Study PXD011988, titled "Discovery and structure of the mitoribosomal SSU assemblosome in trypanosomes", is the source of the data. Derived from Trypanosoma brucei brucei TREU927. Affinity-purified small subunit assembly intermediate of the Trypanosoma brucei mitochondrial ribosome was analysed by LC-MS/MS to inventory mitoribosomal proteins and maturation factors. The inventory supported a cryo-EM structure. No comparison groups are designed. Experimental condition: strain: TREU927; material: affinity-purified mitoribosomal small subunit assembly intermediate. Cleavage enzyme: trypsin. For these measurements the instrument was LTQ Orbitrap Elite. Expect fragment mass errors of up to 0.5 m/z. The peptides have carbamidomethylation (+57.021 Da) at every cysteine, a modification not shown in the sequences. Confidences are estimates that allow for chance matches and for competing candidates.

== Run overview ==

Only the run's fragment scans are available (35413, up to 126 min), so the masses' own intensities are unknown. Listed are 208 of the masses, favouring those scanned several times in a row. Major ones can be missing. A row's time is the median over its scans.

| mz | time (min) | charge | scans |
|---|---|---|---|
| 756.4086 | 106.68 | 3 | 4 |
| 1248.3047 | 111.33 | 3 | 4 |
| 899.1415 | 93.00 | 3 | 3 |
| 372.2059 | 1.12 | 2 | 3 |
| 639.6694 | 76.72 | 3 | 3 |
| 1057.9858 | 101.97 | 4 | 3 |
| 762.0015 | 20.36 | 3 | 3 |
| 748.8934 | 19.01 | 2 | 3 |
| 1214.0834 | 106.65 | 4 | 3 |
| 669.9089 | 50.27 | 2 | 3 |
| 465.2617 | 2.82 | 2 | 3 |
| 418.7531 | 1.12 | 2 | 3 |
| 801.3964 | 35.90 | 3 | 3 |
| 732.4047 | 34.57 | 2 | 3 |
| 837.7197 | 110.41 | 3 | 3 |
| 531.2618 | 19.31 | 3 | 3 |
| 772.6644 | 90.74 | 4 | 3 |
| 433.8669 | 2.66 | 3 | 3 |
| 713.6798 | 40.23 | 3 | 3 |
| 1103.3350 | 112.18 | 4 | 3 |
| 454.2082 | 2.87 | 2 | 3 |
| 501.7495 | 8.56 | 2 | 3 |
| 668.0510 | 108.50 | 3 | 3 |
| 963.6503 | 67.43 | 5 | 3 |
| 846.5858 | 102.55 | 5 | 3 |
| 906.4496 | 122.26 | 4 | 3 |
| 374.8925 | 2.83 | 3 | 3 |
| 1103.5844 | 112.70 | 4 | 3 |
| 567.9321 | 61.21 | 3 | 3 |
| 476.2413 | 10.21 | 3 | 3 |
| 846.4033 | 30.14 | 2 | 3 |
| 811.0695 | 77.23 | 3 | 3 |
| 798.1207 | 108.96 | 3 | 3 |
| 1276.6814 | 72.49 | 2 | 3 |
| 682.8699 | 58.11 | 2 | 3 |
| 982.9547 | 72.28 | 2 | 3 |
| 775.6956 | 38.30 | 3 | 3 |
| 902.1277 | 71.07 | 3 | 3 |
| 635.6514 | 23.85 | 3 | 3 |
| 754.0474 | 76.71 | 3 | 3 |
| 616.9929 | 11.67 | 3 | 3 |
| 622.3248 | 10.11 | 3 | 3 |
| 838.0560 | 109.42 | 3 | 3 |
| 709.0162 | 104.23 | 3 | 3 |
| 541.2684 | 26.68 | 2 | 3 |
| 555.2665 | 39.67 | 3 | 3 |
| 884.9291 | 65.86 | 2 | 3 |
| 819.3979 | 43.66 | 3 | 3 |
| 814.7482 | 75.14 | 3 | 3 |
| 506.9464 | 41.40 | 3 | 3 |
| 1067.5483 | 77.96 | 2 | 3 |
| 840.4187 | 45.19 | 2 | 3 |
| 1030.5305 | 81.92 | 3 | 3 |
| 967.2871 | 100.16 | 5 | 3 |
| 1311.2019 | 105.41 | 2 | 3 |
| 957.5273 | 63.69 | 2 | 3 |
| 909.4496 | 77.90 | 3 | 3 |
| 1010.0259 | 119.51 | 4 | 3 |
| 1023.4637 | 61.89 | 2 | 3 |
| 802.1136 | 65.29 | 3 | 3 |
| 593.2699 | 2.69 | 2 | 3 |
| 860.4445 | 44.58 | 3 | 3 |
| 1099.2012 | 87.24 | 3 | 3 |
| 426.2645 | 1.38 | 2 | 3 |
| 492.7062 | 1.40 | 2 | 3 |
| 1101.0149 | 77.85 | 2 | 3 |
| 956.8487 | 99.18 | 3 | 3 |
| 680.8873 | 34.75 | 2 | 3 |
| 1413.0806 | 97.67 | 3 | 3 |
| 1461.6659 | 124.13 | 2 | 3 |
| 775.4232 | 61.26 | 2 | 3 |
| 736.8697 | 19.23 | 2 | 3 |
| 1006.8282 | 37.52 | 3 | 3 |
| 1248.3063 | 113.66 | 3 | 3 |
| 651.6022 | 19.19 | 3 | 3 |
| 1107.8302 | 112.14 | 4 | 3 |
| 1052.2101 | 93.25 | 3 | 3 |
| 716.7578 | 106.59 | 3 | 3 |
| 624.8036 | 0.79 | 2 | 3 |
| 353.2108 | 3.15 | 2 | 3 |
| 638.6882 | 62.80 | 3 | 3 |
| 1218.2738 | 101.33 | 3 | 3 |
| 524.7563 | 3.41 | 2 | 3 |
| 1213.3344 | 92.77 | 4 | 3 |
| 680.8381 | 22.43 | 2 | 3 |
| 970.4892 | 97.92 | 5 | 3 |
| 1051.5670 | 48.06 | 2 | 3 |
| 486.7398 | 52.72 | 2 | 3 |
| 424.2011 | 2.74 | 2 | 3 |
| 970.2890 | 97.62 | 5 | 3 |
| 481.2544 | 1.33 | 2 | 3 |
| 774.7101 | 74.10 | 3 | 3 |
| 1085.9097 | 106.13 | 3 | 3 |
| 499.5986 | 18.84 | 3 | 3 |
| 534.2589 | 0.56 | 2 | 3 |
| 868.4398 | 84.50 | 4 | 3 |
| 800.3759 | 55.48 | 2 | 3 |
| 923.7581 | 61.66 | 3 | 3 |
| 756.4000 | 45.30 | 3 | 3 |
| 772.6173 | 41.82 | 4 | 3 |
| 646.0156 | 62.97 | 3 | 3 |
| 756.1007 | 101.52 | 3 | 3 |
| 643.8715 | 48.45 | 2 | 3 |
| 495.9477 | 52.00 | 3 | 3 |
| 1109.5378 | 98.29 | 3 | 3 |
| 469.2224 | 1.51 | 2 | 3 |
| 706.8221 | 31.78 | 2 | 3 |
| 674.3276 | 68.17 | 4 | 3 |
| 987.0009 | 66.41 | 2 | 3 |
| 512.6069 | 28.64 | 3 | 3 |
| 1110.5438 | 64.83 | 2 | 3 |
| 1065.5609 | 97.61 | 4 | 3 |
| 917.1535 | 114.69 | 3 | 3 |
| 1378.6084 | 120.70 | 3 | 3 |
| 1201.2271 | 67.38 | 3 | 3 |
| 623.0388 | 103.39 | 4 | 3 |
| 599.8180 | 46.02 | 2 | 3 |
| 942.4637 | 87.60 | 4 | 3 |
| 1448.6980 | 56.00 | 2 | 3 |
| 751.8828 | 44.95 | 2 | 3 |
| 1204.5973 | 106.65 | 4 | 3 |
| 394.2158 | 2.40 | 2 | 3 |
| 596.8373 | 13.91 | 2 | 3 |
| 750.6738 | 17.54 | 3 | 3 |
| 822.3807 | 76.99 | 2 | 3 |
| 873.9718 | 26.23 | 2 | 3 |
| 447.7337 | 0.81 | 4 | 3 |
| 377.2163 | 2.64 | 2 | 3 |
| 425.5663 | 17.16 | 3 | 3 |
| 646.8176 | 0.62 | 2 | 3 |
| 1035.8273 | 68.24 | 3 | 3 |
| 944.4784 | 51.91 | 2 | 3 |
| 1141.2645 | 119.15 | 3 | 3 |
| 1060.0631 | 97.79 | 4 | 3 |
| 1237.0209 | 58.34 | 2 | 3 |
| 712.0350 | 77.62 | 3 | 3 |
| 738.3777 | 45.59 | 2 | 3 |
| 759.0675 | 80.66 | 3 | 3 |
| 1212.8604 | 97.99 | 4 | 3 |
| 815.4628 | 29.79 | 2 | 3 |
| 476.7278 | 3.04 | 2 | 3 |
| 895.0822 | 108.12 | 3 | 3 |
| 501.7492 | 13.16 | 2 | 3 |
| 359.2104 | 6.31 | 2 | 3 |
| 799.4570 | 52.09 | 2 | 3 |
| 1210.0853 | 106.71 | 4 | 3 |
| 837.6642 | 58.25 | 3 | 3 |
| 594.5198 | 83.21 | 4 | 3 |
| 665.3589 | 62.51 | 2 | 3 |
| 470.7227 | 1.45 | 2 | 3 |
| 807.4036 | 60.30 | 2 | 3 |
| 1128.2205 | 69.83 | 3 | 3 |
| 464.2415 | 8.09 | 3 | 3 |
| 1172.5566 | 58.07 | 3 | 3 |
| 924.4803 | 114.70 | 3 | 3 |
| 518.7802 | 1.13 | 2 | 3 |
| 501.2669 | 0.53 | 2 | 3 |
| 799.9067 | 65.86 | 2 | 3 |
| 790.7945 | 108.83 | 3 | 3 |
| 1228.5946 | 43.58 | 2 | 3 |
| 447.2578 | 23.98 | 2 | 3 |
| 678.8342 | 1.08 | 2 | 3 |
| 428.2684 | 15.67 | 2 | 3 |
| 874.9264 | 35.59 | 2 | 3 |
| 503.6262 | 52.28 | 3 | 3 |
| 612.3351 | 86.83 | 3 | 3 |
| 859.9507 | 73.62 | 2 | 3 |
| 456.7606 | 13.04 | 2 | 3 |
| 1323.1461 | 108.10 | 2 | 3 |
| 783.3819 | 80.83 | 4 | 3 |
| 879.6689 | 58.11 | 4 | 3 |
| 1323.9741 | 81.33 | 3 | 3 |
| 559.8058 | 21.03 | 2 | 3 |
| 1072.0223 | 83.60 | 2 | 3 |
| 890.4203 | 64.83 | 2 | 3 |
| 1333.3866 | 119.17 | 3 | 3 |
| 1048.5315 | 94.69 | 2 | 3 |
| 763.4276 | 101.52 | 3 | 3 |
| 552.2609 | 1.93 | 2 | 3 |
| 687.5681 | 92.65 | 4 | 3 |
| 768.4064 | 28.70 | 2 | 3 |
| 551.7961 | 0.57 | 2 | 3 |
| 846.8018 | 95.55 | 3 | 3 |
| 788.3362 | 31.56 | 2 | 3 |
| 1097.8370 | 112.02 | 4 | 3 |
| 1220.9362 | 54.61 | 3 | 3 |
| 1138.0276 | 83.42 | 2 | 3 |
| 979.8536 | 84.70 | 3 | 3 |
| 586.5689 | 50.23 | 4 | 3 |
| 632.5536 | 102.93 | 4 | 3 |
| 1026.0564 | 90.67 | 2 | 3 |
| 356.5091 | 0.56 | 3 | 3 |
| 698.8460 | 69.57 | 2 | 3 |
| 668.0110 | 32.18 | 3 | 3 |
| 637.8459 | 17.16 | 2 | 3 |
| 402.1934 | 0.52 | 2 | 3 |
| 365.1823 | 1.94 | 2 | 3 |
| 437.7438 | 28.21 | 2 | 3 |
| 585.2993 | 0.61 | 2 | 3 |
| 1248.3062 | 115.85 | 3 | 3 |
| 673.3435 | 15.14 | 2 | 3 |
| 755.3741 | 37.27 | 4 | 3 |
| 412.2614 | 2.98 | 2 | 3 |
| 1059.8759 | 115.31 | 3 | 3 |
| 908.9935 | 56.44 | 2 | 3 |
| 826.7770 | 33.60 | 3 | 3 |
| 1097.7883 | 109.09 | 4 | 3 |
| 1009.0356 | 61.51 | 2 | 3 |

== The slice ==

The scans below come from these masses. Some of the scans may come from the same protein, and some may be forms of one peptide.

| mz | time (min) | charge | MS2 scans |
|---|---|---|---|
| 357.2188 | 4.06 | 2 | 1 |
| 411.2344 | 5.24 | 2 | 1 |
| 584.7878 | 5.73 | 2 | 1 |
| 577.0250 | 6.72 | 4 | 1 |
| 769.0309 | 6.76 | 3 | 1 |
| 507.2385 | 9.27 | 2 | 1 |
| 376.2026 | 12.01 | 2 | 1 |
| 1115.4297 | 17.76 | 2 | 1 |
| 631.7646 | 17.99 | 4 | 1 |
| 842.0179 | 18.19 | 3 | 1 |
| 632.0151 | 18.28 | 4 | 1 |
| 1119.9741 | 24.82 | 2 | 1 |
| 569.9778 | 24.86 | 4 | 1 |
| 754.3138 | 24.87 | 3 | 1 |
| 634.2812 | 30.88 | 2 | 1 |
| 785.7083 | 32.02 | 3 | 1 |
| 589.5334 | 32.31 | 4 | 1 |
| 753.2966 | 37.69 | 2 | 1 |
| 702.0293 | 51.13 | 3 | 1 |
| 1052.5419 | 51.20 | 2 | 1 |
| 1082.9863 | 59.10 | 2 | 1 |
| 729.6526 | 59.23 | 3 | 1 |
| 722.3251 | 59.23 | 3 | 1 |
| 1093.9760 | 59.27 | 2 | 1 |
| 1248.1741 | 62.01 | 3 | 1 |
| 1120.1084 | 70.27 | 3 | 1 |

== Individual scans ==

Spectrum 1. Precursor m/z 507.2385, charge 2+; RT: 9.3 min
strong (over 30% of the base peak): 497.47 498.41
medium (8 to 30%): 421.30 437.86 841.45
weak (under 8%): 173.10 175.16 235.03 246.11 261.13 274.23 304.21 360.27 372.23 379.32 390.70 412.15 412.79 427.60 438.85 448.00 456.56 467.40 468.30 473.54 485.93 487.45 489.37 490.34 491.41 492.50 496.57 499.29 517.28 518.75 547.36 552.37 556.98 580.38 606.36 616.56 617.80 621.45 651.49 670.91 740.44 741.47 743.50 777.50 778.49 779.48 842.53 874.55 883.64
Peak annotations: p-H2O²⁺ = 498.41; y6²⁺ = 421.30; y6 = 841.45; y3 = 467.40; y5 = 740.44; y6 M+1 = 842.53; b2 = 173.10; y2 = 304.21; y1 = 175.16; y5 M+1 = 741.47
Peptide call: TATCIYER 99%

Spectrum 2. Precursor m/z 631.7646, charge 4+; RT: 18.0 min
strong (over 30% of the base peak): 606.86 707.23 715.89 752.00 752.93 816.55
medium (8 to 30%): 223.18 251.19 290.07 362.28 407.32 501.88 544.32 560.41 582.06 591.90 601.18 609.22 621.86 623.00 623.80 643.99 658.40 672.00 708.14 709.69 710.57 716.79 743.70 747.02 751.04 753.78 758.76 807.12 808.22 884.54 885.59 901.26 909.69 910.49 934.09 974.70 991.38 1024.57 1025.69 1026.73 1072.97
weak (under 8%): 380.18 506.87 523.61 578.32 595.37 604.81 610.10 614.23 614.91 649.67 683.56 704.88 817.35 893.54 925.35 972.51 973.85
Peak annotations: y17³⁺ = 715.89; y14³⁺ = 606.86; y12²⁺ = 752.00; y13²⁺ = 816.55; b6 = 707.23; y14²⁺ = 909.69; b3-H2O = 362.28; b16²⁺ = 991.38; b14²⁺ = 884.54; y10²⁺ or b9²⁺ = 591.90; y11²⁺ or b10²⁺ = 672.00; b2 = 251.19; y4 = 544.32; y12³⁺ = 501.88; y18³⁺ = 758.76; a2 = 223.18; b6 M+1 = 708.14; y3 = 407.32; y5 = 658.40; y16²⁺ = 1024.57; b5-H2O or b13-H2O³⁺ = 560.41; y17²⁺ = 1072.97; b15²⁺ = 934.09; y15²⁺ = 973.85; b7 = 893.54; y16³⁺ = 683.56; y15³⁺ = 649.67; b3 = 380.18; b5 = 578.32; y9²⁺ = 523.61
Peptide call: HIEPTEWECCHCGAVNHMTR 99%

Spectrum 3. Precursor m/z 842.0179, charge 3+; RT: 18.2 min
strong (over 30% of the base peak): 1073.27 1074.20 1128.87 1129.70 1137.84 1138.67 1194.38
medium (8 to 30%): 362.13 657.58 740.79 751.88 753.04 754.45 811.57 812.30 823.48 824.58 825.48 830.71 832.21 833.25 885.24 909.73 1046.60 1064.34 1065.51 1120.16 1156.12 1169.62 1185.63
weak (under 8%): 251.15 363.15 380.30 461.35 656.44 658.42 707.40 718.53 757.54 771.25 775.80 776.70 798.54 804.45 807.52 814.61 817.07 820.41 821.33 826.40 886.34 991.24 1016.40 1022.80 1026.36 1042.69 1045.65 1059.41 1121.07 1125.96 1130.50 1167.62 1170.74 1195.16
The same neutral mass as scan 2, in a different charge state and at about the same time. Shared peaks include scan 2's b2, b3, b6, y12²⁺, y14²⁺ and y17²⁺.
Peak annotations: y18²⁺ = 1137.84; y17²⁺ = 1073.27; y19²⁺ = 1194.38; b3-H2O = 362.13; y8 = 885.24; y14²⁺ = 909.73; b12-H2O²⁺ or y7-NH3 = 811.57; b11²⁺ = 740.79; y12²⁺ = 751.88; b2 = 251.15; y9 = 1045.65; y6 = 757.54; b12²⁺ = 820.41; b3 = 380.30; b17²⁺ = 1059.41; y8 M+1 = 886.34; b3-H2O M+1 = 363.15; b6 = 707.40
Peptide call: HIEPTEWECCHCGAVNHMTR 99%

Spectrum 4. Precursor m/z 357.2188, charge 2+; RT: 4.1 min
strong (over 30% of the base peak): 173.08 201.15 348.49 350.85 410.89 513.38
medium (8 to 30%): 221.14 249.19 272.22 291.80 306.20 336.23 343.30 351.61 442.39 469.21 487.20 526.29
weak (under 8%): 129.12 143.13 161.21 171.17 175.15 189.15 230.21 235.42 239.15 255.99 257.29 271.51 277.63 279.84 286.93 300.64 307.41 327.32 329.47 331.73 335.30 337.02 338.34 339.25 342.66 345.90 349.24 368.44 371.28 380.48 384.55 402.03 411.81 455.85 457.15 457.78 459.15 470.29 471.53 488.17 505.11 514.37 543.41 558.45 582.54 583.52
Peak annotations: y5 = 513.38; b2 = 201.15; a2 = 173.08; p-H2O²⁺ = 348.49; y3 = 343.30; b3 or y2 = 272.22; y4 or b5 = 442.39; b4 = 371.28; y5 M+1 = 514.37; y1 = 175.15
Peptide call: TVAVAPR 55%; or TVAAPVR 20%; or other 25%
More than one peptide fits the precursor and some of the fragments.

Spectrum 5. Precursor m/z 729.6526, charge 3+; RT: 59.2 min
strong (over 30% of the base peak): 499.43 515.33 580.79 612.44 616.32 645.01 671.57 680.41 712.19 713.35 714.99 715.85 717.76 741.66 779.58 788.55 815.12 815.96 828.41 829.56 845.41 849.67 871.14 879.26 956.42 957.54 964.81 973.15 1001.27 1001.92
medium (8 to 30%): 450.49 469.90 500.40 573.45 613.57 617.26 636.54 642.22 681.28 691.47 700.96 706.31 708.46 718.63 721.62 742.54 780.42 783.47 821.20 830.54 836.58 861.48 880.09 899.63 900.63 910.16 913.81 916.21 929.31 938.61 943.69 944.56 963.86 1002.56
Peak annotations: y8 = 828.41; y6 = 612.44; y15²⁺ or y7 = 741.66; b11²⁺ = 616.32; b13²⁺ = 680.41; y19²⁺ = 1001.27; y10 = 956.42; y5 = 499.43; y17²⁺ = 879.26; y16²⁺ = 815.12; y8 M+1 = 829.56; y10 M+1 = 957.54; b15²⁺ = 788.55; b19²⁺ = 964.81; b10²⁺ = 580.79; y18²⁺ = 943.69; y6 M+1 = 613.57; b6 = 706.31; y5 M+1 = 500.40; y9 = 899.63
Peptide call: DADEQFGDEMAGASELPAALK plus a sodium ion in place of a proton (+21.982 Da), site not determined 90%

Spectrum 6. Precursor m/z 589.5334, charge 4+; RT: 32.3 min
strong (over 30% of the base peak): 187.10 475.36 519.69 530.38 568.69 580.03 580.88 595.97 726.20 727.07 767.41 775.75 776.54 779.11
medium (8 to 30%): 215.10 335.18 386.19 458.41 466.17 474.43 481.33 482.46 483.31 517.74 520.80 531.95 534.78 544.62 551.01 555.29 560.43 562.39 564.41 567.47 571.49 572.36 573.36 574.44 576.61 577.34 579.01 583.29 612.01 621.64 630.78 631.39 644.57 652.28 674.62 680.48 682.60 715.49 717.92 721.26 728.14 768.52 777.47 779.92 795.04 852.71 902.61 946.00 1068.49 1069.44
Peak annotations: y5 = 767.41; b17³⁺ = 530.38; b13²⁺ = 595.97; b18³⁺ = 568.69; b10²⁺ = 475.36; y8²⁺ = 534.78; b12²⁺ = 567.47; b18²⁺ = 852.71; b17²⁺ = 795.04; y4 = 652.28; b16²⁺ = 721.26; y8 = 1068.49; b14²⁺ = 644.57; y9²⁺ = 583.29; b20³⁺ = 674.62; y3 = 466.17; y8 M+1 = 1069.44; y2 = 335.18; y5 M+1 = 768.52
Peptide call: KPRPASSPGAPSGPPGFDWMCR 90%

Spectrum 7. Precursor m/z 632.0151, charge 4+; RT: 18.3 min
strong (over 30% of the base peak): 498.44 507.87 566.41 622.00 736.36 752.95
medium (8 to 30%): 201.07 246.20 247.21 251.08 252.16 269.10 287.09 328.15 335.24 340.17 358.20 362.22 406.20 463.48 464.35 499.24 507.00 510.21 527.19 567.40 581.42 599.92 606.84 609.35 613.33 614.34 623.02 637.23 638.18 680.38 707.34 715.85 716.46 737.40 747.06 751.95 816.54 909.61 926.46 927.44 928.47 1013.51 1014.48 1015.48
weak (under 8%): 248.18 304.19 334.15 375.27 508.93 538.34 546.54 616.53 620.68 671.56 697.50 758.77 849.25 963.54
Peak annotations: b13³⁺ = 566.41; y17³⁺ = 715.85; y13²⁺ = 816.54; y4-NH3 = 527.19; y14²⁺ = 909.61; y12²⁺ = 751.95; b6 = 707.34; y14³⁺ = 606.84; b2 = 251.08; b3-H2O = 362.22; b13²⁺ = 849.25; y18³⁺ = 758.77
Peptide call: HIEPTEWECCHCGAVNHMTR via the M+1 peak 30%; or other 70%

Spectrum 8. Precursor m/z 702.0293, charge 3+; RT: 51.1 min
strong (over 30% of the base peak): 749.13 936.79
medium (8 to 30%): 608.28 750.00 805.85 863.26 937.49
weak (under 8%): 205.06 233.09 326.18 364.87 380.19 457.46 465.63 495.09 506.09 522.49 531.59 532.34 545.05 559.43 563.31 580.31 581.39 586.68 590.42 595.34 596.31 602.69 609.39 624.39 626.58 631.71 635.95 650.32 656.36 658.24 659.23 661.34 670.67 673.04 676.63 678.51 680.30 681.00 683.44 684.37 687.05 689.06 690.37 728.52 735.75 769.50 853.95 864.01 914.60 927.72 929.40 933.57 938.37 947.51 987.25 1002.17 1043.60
Peak annotations: y14²⁺ = 749.13; y17²⁺ = 936.79; y16²⁺ = 863.26; b5 = 608.28; y15²⁺ = 805.85; y10 = 1043.60; b2 = 233.09; b5 M+1 = 609.39; a2 = 205.06; y12²⁺ = 635.95; b3 = 380.19
Peptide call: TMFDIPEVKPFAPTPQGTK 99%

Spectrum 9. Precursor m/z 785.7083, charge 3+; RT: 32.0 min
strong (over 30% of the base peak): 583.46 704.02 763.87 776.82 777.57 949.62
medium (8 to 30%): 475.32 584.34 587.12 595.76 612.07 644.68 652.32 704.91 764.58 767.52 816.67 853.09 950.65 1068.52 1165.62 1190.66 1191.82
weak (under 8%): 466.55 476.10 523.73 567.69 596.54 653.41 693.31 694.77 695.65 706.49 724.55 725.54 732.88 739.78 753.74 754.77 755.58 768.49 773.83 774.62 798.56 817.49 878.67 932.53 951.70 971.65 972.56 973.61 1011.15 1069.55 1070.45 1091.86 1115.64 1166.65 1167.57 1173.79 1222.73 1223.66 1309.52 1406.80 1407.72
Same neutral mass as scan 6, in a different charge state and at about the same time. Shared peaks include scan 6's b10²⁺, b13²⁺, b14²⁺, y4, y5, y8 and y9²⁺.
Peak annotations: y12²⁺ = 704.02; b10 = 949.62; y9²⁺ = 583.46; b10 M+1 = 950.65; b14²⁺ = 644.68; y8 = 1068.52; b10²⁺ = 475.32; y15²⁺ = 816.67; y10²⁺ = 612.07; y9 = 1165.62; b13²⁺ = 595.76; y5 = 767.52; y4 = 652.32; b13 = 1190.66; b13-H2O²⁺ = 587.12; y5 M+1 = 768.49; y8 M+1 = 1069.55; y12 = 1406.80; b7 = 724.55; b20²⁺ = 1011.15; y12 M+1 = 1407.72; y9 M+1 = 1166.65; y10 = 1222.73; b12-H2O = 1115.64; b7-H2O = 706.49; b9 = 878.67; y4 M+1 = 653.41; y10 M+1 = 1223.66; b7 M+1 = 725.54
Peptide call: KPRPASSPGAPSGPPGFDWMCR 99%

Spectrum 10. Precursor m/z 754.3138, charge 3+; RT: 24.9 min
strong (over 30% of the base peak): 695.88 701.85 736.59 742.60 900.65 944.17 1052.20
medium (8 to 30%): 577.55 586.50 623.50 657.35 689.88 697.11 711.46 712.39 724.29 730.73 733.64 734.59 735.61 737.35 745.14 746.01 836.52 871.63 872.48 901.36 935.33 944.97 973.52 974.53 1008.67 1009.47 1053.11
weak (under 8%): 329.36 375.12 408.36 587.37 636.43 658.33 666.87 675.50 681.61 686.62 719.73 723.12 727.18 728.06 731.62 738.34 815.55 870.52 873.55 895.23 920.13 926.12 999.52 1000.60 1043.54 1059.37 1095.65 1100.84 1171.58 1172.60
Peak annotations: nothing assigned
Peptide call: none found

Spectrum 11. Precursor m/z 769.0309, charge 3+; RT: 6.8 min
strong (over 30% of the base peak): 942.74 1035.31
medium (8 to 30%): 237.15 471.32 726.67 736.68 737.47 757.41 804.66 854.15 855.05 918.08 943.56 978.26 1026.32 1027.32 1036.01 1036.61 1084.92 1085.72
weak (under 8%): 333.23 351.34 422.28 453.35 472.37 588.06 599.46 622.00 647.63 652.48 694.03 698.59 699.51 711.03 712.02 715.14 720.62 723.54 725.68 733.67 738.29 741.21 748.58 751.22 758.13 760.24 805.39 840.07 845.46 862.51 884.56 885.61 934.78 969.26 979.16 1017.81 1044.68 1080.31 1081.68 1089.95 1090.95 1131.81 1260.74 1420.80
Peak annotations: y19²⁺ = 1035.31; y17²⁺ = 942.74; y18²⁺ = 978.26; y20²⁺ = 1084.92; y4 = 471.32; b16²⁺ = 854.15; b15²⁺ = 804.66; b2 = 237.15; b17²⁺ = 918.08; b3-H2O = 333.23; b8 = 748.58; y12²⁺ = 711.03; y6 = 698.59; b20²⁺ = 1080.31; b4 = 422.28; y5 = 599.46; b11²⁺ = 588.06; y4 M+1 = 472.37; y12 = 1420.80; b3 = 351.34; y11 = 1260.74; y4-H2O = 453.35; y8 = 884.56; y10 = 1131.81; y9 = 1044.68
Peptide call: HVNAPGATHCESCGEVKPNLK 99%

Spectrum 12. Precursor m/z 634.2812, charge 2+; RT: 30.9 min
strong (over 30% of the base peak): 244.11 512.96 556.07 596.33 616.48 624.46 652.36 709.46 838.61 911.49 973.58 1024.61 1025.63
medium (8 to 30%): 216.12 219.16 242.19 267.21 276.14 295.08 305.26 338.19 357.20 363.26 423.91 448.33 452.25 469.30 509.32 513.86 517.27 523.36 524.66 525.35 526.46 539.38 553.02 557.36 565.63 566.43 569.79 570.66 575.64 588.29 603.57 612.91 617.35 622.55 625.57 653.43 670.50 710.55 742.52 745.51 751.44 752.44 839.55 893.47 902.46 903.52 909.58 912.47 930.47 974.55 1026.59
Peak annotations: y8²⁺ = 512.96; y7 = 911.49; b5 = 616.48; y5 = 652.36; b2 = 244.11; y8 = 1024.61; y6 = 751.44; y2 = 276.14; y4 = 523.36; b3 = 357.20; y7 M+1 = 912.47; b5 M+1 = 617.35; b4 = 517.27; y5 M+1 = 653.43; y6 M+1 = 752.44; y3 = 363.26; b6 = 745.51; a2 = 216.12; y7-H2O = 893.47
Peptide call: GWLCVECSTR 99%

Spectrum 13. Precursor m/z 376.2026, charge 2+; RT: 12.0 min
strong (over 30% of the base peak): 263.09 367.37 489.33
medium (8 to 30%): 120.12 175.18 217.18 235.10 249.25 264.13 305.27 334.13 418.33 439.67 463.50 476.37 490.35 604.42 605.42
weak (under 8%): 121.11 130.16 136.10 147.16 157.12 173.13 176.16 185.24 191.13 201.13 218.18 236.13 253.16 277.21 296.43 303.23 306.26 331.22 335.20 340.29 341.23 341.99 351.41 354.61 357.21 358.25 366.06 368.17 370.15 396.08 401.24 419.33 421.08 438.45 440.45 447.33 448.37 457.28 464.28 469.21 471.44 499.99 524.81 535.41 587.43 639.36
Peak annotations: y5 = 489.33; b2 = 263.09; p-H2O²⁺ = 367.37; a2 = 235.10; y6 = 604.42; y5 M+1 = 490.35; y3 = 305.27; y4 = 418.33; b3 = 334.13; y1 = 147.16; y4-NH3 = 401.24; y2 = 218.18; y5-H2O = 471.44
Peptide call: FDALSAK 99%

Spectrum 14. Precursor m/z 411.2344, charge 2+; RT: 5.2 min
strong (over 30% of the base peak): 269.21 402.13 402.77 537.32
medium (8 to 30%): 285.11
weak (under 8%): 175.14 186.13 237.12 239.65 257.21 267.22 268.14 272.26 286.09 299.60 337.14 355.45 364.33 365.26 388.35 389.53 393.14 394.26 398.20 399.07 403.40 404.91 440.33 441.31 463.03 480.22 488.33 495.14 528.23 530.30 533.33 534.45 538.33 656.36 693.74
Peak annotations: p-H2O²⁺ = 402.13; y5²⁺ = 269.21; y5 = 537.32; b3 = 285.11; y1 = 175.14; y2 = 272.26; y5 M+1 = 538.33; y4 = 440.33; a3 = 257.21; b4-NH3 = 365.26; b2 = 186.13
Peptide call: QGVPPAPR 99%

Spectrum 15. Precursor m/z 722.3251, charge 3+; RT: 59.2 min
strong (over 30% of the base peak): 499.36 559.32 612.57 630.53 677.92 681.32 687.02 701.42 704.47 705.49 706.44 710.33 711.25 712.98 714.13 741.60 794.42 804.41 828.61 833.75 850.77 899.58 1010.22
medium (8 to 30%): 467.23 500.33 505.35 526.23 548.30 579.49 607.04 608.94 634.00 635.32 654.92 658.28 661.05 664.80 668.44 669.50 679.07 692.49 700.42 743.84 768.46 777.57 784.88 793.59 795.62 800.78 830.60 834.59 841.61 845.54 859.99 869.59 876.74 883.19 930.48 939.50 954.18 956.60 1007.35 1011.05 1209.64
Relative to scan 5, the neutral mass is about 21.98 Da lighter. Shared peaks include scan 5's y5, y6, y8, y9 and y10. Shifted by that mass, divided by the ion's charge: scan 5's b13²⁺ to 669.50, b15²⁺ to 777.57.
Peak annotations: b14²⁺ = 712.98; y5 = 499.36; b20²⁺ = 1010.22; b16²⁺ = 833.75; y6 = 612.57; b5 = 559.32; y7 = 741.60; y9 = 899.58; y8 = 828.61; b13²⁺ = 669.50; b12²⁺ = 634.00; b15-H2O²⁺ = 768.46; b15²⁺ = 777.57; y10 = 956.60; b11 = 1209.64
Peptide call: DADEQFGDEMAGASELPAALK 99%

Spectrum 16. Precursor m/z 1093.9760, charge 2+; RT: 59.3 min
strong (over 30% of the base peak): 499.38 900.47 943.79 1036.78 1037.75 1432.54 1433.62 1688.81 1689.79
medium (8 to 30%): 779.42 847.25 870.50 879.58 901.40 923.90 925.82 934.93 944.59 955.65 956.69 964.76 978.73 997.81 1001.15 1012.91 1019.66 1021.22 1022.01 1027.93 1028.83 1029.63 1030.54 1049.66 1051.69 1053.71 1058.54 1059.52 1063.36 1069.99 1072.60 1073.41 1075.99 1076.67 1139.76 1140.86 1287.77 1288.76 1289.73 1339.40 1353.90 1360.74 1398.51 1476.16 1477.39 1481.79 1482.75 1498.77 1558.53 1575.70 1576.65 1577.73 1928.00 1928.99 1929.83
The same neutral mass as scan 5, at another charge and at about the same time. Shared peaks include scan 5's y5, y10, y18²⁺ and y19²⁺.
Peak annotations: y20²⁺ = 1036.78; y18²⁺ = 943.79; b8 = 900.47; b16 = 1688.81; y5 = 499.38; b16 M+1 = 1689.79; b15 = 1575.70; b19 = 1928.00; y13 = 1287.77; y10 = 956.69; y19²⁺ = 1001.15; b8 M+1 = 901.40; b19 M+1 = 1928.99; b15 M+1 = 1576.65; y15 M+1 = 1482.75; y15 = 1481.79
Peptide call: DADEQFGDEMAGASELPAALK + a sodium ion in place of a proton (+21.982 Da) (site open) 90%

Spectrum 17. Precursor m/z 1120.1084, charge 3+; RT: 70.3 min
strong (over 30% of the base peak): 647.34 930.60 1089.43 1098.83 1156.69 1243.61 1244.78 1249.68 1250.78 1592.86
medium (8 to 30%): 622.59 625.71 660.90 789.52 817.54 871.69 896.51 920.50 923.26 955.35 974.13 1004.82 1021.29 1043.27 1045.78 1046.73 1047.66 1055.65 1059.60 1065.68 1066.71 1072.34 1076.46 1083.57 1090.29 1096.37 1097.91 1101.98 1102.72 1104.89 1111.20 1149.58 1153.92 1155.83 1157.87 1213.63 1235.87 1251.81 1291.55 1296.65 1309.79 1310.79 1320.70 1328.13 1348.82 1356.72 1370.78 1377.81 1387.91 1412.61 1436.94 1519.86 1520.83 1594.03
Peak annotations: y11 = 1249.68; y11 M+1 = 1250.78; b28²⁺ = 1592.86; y8 = 920.50; b18²⁺ = 1055.65; y18²⁺ = 1047.66; y12²⁺ = 660.90; y17²⁺ = 974.13; b12 = 1412.61; y12 = 1320.70; y7 = 789.52; y21²⁺ = 1235.87
Peptide call: IDDLDDNSCCGFCGYDMAPMTMTEAEALR 90%

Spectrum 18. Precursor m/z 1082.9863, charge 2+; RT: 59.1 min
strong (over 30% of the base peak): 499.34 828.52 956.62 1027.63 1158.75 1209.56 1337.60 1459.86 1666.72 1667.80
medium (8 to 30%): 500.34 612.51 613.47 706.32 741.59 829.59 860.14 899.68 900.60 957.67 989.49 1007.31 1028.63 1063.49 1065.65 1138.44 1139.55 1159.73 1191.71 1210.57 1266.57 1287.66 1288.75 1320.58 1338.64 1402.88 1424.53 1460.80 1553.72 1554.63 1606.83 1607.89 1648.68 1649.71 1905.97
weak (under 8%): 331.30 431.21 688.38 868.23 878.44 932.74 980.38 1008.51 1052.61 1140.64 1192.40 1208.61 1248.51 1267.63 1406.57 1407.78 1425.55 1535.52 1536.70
The same neutral mass as scan 15, at another charge and at about the same time. Recurring here: scan 15's b11, y5, y6, y7, y8, y9 and y10.
Peak annotations: y10 = 956.62; y8 = 828.52; y5 = 499.34; b16 = 1666.72; y11 = 1027.63; y15 = 1459.86; b11 = 1209.56; b13 = 1337.60; b16 M+1 = 1667.80; y12 = 1158.75; y10 M+1 = 957.67; y13 = 1287.66; b10 = 1138.44; y6 = 612.51; y11 M+1 = 1028.63; y15 M+1 = 1460.80; b16-H2O = 1648.68; y12 M+1 = 1159.73; y16 = 1606.83; b9 = 1007.31; y8 M+1 = 829.59; b13 M+1 = 1338.64; y5 M+1 = 500.34; b11 M+1 = 1210.57; b6 = 706.32; y9 = 899.68; y16 M+1 = 1607.89; b10 M+1 = 1139.55; b15 = 1553.72; y7 = 741.59; y13 M+1 = 1288.75; b9-H2O = 989.49; b19 = 1905.97; b12 = 1266.57; y9 M+1 = 900.60; y14 = 1402.88; y6 M+1 = 613.47; b15 M+1 = 1554.63; b13-NH3 = 1320.58; b14 = 1424.53; b12-H2O = 1248.51; b15-H2O = 1535.52; b14-H2O = 1406.57; b11-NH3 = 1192.40; b12 M+1 = 1267.63; b8 = 878.44; b4 = 431.21; y18²⁺ = 932.74; y17²⁺ = 868.23; b14 M+1 = 1425.55; b6-H2O = 688.38; y3 = 331.30
Peptide call: DADEQFGDEMAGASELPAALK 99%

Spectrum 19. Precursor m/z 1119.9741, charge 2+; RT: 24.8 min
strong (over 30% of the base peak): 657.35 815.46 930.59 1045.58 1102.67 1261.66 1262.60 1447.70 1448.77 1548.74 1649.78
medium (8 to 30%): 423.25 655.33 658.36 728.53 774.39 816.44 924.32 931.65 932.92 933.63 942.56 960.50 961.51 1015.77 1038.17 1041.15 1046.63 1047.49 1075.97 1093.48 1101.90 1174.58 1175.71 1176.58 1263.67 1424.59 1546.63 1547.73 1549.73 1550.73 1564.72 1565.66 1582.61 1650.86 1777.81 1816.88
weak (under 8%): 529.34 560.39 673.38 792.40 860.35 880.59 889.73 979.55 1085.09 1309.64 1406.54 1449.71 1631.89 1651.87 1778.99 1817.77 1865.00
Peak annotations: y11 = 1261.66; y5 = 657.35; y12 = 1447.70; y11 M+1 = 1262.60; y13 = 1548.74; y12 M+1 = 1448.77; y14 = 1649.78; y7 = 815.46; y9 = 1045.58; y8 = 930.59; y13 M+1 = 1549.73; y5 M+1 = 658.36; y14 M+1 = 1650.86; y9 M+1 = 1046.63; b10-H2O = 960.50; b16 = 1582.61; y10 = 1174.58; y8 M+1 = 931.65; y19²⁺ = 1041.15; y17²⁺ = 932.92; y6 = 728.53; y7 M+1 = 816.44; b16-H2O = 1564.72; b14 = 1424.59; b16-H2O M+1 = 1565.66; y3 = 423.25; b18 = 1816.88; b9-H2O = 774.39; y16 = 1777.81; b10-H2O M+1 = 961.51; y17 = 1865.00; b18 M+1 = 1817.77; b14-H2O = 1406.54; y16²⁺ = 889.73; y16-H2O²⁺ = 880.59; b9 = 792.40; b8-H2O = 673.38; y4 = 560.39; b13 = 1309.64; y14-H2O = 1631.89; y16 M+1 = 1778.99
Peptide call: ASSESGATTWSEDDSAPHFEK 99%

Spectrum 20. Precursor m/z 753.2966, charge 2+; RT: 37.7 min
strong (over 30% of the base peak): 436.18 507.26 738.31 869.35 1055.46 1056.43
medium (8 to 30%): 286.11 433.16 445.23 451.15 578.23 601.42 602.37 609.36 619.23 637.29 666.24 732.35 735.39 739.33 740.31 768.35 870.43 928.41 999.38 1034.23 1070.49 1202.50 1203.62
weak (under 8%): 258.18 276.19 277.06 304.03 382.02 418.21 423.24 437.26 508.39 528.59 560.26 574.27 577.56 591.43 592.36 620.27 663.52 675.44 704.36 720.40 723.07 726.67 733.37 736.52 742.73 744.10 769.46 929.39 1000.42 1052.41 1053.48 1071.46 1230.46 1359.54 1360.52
Peak annotations: y6 = 738.31; y7 = 869.35; y8 = 1055.46; y3 = 436.18; y4 = 507.26; y8 M+1 = 1056.43; b5 = 637.29; y7 M+1 = 870.43; y5 = 578.23; y6 M+1 = 739.33; y9 = 1202.50; b9 = 1070.49; b6 = 768.35; b3-H2O = 286.11; y10²⁺ = 666.24; b4 = 451.15; b8 = 999.38; a5 = 609.36; b5-H2O = 619.23; b4-H2O = 433.16; y9 M+1 = 1203.62; b7 = 928.41; b9-H2O = 1052.41; a4 = 423.24; b10 = 1230.46; y3 M+1 = 437.26; b9 M+1 = 1071.46; b9-H2O M+1 = 1053.48; b3 = 304.03; y4 M+1 = 508.39; b11 = 1359.54; b7 M+1 = 929.39; y6-H2O = 720.40; y5-H2O = 560.26; b6 M+1 = 769.46; y2-H2O = 258.18; b8 M+1 = 1000.42; y3-H2O = 418.21
Peptide call: SSEFWMCAACEK 99%

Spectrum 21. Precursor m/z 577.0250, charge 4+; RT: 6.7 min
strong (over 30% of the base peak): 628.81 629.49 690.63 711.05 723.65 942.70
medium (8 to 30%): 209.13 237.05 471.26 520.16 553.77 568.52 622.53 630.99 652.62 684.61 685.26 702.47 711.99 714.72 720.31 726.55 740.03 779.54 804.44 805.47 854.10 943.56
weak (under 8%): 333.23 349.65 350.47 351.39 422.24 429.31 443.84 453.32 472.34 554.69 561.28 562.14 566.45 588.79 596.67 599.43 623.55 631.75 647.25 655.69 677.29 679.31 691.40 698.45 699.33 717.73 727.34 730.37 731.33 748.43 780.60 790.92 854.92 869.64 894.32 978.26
Same neutral mass as scan 11, in a different charge state and at about the same time. The peaks in common include scan 11's b8, b15²⁺, b16²⁺, y4, y5, y6, y12²⁺ and y17²⁺.
Peak annotations: y17³⁺ = 628.81; y19³⁺ = 690.63; y12²⁺ = 711.05; y17²⁺ = 942.70; y20³⁺ = 723.65; b15²⁺ = 804.44; y13³⁺ = 520.16; y18³⁺ = 652.62; b2 = 237.05; y4 = 471.26; b16²⁺ = 854.10; y14³⁺ = 553.77; a2 = 209.13; y13²⁺ = 779.54; y11²⁺ = 630.99; b14²⁺ = 740.03; a8 or b20³⁺ = 720.31; y10²⁺ = 566.45; b7 = 647.25; y4-H2O = 453.32; b8 = 748.43; y5 = 599.43; y6 = 698.45; b4 = 422.24; b3-H2O = 333.23; b8-H2O = 730.37; y4 M+1 = 472.34; y6 M+1 = 699.33
Peptide call: HVNAPGATHCESCGEVKPNLK 99%

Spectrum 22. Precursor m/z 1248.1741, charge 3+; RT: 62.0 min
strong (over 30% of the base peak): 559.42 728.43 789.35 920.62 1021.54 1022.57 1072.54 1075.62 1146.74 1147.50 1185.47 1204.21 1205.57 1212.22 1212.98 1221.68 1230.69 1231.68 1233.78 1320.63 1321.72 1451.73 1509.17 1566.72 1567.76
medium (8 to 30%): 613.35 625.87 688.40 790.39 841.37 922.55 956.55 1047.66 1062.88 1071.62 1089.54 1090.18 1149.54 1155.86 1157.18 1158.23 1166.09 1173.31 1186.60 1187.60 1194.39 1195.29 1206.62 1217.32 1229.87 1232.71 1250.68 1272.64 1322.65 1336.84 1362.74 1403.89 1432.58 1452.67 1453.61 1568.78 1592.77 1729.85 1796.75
Against scan 17, the neutral mass is about 384.20 Da heavier. The peaks in common include scan 17's y7, y8, y12 and y18²⁺. Moved by the same mass: that scan's b12 to 1796.75 (b15 here).
Peak annotations: y12 M+1 = 1321.72; y12 = 1320.63; b20²⁺ = 1212.22; b10 = 1185.47; y9 = 1021.54; y14 M+1 = 1567.76; y14 = 1566.72; y13 = 1451.73; b19²⁺ = 1146.74; b6 = 728.43; y8 = 920.62; y5 = 559.42; y9 M+1 = 1022.57; y7 = 789.35; y6 = 688.40; b8 = 956.55; b27²⁺ or b13 = 1592.77; b7 = 841.37; b15 = 1796.75; b11 = 1272.64; y23²⁺ = 1336.84; y13 M+1 = 1452.67; b12 = 1432.58; b9 = 1071.62; b10 M+1 = 1186.60; y20²⁺ = 1155.86; b5 = 613.35; y18²⁺ = 1047.66; y15 = 1729.85
Peptide call: NNRIDDLDDNSCCGFCGYDMAPMTMTEAEALR 99%

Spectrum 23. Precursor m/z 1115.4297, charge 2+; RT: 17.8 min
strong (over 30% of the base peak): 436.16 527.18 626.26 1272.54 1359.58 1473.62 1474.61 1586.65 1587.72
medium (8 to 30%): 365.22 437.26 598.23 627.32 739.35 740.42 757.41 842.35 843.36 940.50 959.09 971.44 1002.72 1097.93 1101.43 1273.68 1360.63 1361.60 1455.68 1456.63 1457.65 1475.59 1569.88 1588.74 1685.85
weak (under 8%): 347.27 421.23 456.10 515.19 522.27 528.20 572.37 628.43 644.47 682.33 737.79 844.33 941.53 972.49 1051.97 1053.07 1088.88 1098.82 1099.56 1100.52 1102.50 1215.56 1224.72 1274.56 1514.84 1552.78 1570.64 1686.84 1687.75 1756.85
Peak annotations: y13 = 1473.62; y13 M+1 = 1474.61; b6-H2O = 626.26; y14 = 1586.65; y12 = 1359.58; y14 M+1 = 1587.72; b5-H2O = 527.18; y11 = 1272.54; y7 = 842.35; b7-H2O = 739.35; y13-NH3 = 1456.63; y12 M+1 = 1360.63; y13-NH3 M+1 = 1457.65; b6-H2O M+1 = 627.32; b9-H2O = 940.50; y8 = 971.44; y11 M+1 = 1273.68; y15 = 1685.85; y17²⁺ = 959.09; y18²⁺ = 1002.72; b7 = 757.41; y7 M+1 = 843.36; y13-H2O = 1455.68; b7-H2O M+1 = 740.42; b5-H2O M+1 = 528.20; y3-NH3 = 347.27; y9 = 1100.52; y6 = 682.33; y10 = 1215.56; y15 M+1 = 1686.84; y4 = 421.23; y8 M+1 = 972.49; y5 = 522.27; b6 = 644.47; y16 = 1756.85
Peptide call: EPSCAVINSGDEECCTGCGK 99%

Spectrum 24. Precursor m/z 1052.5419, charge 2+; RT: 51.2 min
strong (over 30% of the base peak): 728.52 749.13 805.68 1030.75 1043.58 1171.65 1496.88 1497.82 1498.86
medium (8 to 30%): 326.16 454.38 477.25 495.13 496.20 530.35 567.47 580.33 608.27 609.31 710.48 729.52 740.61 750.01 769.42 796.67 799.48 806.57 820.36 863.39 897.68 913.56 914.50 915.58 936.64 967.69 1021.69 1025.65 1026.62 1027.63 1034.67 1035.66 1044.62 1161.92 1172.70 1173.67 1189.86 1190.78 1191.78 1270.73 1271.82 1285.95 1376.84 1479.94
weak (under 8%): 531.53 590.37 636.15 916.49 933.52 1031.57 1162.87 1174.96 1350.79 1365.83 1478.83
The same neutral mass as scan 8, in a different charge state and at about the same time. Recurring here: that scan's b5, y12²⁺, y14²⁺, y15²⁺ and y17²⁺.
Peak annotations: y14 M+1 = 1497.82; y14 = 1496.88; y15²⁺ = 805.68; y14²⁺ = 749.13; y11 = 1171.65; y7 = 728.52; y11 M+1 = 1172.70; y12 = 1270.73; b4 = 495.13; y5 = 530.35; y8 = 799.48; y7-H2O = 710.48; y7 M+1 = 729.52; y17²⁺ = 936.64; b4-H2O = 477.25; y12 M+1 = 1271.82; y15-H2O²⁺ = 796.67; a5 = 580.33; b12 = 1376.84; b5 = 608.27; y14-H2O = 1478.83; b5-H2O = 590.37; y5 M+1 = 531.53; y12²⁺ = 636.15; b8 = 933.52
Peptide call: TMFDIPEVKPFAPTPQGTK 99%

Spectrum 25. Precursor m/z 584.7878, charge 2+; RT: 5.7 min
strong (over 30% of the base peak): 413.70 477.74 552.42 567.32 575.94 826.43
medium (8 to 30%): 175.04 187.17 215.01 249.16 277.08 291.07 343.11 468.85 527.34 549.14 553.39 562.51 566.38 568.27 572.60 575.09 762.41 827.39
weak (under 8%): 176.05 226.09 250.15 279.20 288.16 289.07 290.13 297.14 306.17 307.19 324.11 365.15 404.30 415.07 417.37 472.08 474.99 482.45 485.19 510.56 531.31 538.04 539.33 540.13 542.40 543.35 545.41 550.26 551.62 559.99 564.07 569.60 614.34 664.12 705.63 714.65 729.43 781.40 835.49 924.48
Peak annotations: y8 = 826.43; y8²⁺ = 413.70; p-H2O²⁺ = 575.94; y9²⁺ = 477.74; b3 = 343.11; y9-H2O²⁺ = 468.85; b2 = 215.01; a2 = 187.17; y8 M+1 = 827.39; y1 = 175.04; y10²⁺ = 527.34; y6-H2O = 614.34; y7 = 729.43
Peptide call: DVQPPSQNAGR 90%

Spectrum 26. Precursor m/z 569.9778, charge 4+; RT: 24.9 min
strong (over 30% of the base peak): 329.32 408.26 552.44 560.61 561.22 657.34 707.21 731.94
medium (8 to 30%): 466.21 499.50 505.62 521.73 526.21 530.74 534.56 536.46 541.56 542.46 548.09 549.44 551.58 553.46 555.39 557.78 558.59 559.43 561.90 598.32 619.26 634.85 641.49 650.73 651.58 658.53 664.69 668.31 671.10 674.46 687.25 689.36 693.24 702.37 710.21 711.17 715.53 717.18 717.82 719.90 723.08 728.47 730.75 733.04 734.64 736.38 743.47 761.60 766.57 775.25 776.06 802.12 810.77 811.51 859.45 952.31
Against scan 19, the neutral mass is about 37.95 Da heavier. Recurring here: that scan's y4, y5 and y6.
Peak annotations: b14²⁺ = 731.94; y4 = 560.61; y5²⁺ = 329.32; y5 = 657.34; y7²⁺ = 408.26; y19³⁺ = 707.21; y6 = 728.47; y5 M+1 = 658.53; b13²⁺ = 674.46; y12²⁺ = 743.47; b17²⁺ = 859.45
Peptide call: ASSESGATTWSEDDSAPHFEK plus a calcium ion in place of two protons (+37.947 Da), site not determined 90%

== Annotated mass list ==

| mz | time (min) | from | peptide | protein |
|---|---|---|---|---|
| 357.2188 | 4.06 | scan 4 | TVAVAPR (uncertain) | RanBP2-type domain-containing protein (Q38B21), if the peptide is right |
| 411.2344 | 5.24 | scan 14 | QGVPPAPR | RanBP2-type domain-containing protein (Q38B21) |
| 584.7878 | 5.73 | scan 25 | DVQPPSQNAGR | RanBP2-type domain-containing protein (Q38B21) |
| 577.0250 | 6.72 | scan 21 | HVNAPGATHCESCGEVKPNLK | RanBP2-type domain-containing protein (Q38B21) |
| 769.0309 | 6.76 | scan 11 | HVNAPGATHCESCGEVKPNLK | RanBP2-type domain-containing protein (Q38B21) |
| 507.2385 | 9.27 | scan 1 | TATCIYER | RanBP2-type domain-containing protein (Q38B21) |
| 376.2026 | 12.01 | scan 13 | FDALSAK | RanBP2-type domain-containing protein (Q38B21) |
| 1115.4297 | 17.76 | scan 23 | EPSCAVINSGDEECCTGCGK | RanBP2-type domain-containing protein (Q38B21) |
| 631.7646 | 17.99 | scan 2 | HIEPTEWECCHCGAVNHMTR | RanBP2-type domain-containing protein (Q38B21) |
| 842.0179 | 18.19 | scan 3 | HIEPTEWECCHCGAVNHMTR | RanBP2-type domain-containing protein (Q38B21) |
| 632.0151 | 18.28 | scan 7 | HIEPTEWECCHCGAVNHMTR via the M+1 peak (only a guess) | RanBP2-type domain-containing protein (Q38B21), if the peptide is right |
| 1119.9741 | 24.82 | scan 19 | ASSESGATTWSEDDSAPHFEK | RanBP2-type domain-containing protein (Q38B21) |
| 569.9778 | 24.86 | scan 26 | ASSESGATTWSEDDSAPHFEK + a calcium ion in place of two protons (+37.947 Da) (site open) | RanBP2-type domain-containing protein (Q38B21) |
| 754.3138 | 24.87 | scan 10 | unknown | - |
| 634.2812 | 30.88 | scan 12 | GWLCVECSTR | RanBP2-type domain-containing protein (Q38B21) |
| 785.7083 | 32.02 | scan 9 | KPRPASSPGAPSGPPGFDWMCR | RanBP2-type domain-containing protein (Q38B21) |
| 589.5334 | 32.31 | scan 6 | KPRPASSPGAPSGPPGFDWMCR | RanBP2-type domain-containing protein (Q38B21) |
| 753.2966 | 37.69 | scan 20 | SSEFWMCAACEK | RanBP2-type domain-containing protein (Q38B21) |
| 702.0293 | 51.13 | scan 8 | TMFDIPEVKPFAPTPQGTK | RanBP2-type domain-containing protein (Q38B21) |
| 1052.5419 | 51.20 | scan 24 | TMFDIPEVKPFAPTPQGTK | RanBP2-type domain-containing protein (Q38B21) |
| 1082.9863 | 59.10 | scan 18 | DADEQFGDEMAGASELPAALK | RanBP2-type domain-containing protein (Q38B21) |
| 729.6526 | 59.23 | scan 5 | DADEQFGDEMAGASELPAALK + a sodium ion in place of a proton (+21.982 Da) (site open) | RanBP2-type domain-containing protein (Q38B21) |
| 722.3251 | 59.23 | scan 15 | DADEQFGDEMAGASELPAALK | RanBP2-type domain-containing protein (Q38B21) |
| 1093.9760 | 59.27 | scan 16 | DADEQFGDEMAGASELPAALK and a sodium ion in place of a proton (+21.982 Da), position not fixed by the fragments | RanBP2-type domain-containing protein (Q38B21) |
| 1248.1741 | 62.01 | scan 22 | NNRIDDLDDNSCCGFCGYDMAPMTMTEAEALR | RanBP2-type domain-containing protein (Q38B21) |
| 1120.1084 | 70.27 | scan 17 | IDDLDDNSCCGFCGYDMAPMTMTEAEALR | RanBP2-type domain-containing protein (Q38B21) |

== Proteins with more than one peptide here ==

- Scans 1, 2, 3, 5, 6, 8, 9, 11, 12, 13, 14, 15, 16, 17, 18, 19, 20, 21, 22, 23, 24, 25 and 26: 15 peptides of RanBP2-type domain-containing protein (Tb10.70.1110, Q38B21). These scans cover residues 82-112, 130-173, 189-243, 250-311, 332-339, 358-368 and 460-480 of its 546 residues. Scans 4 and 7 may belong here too.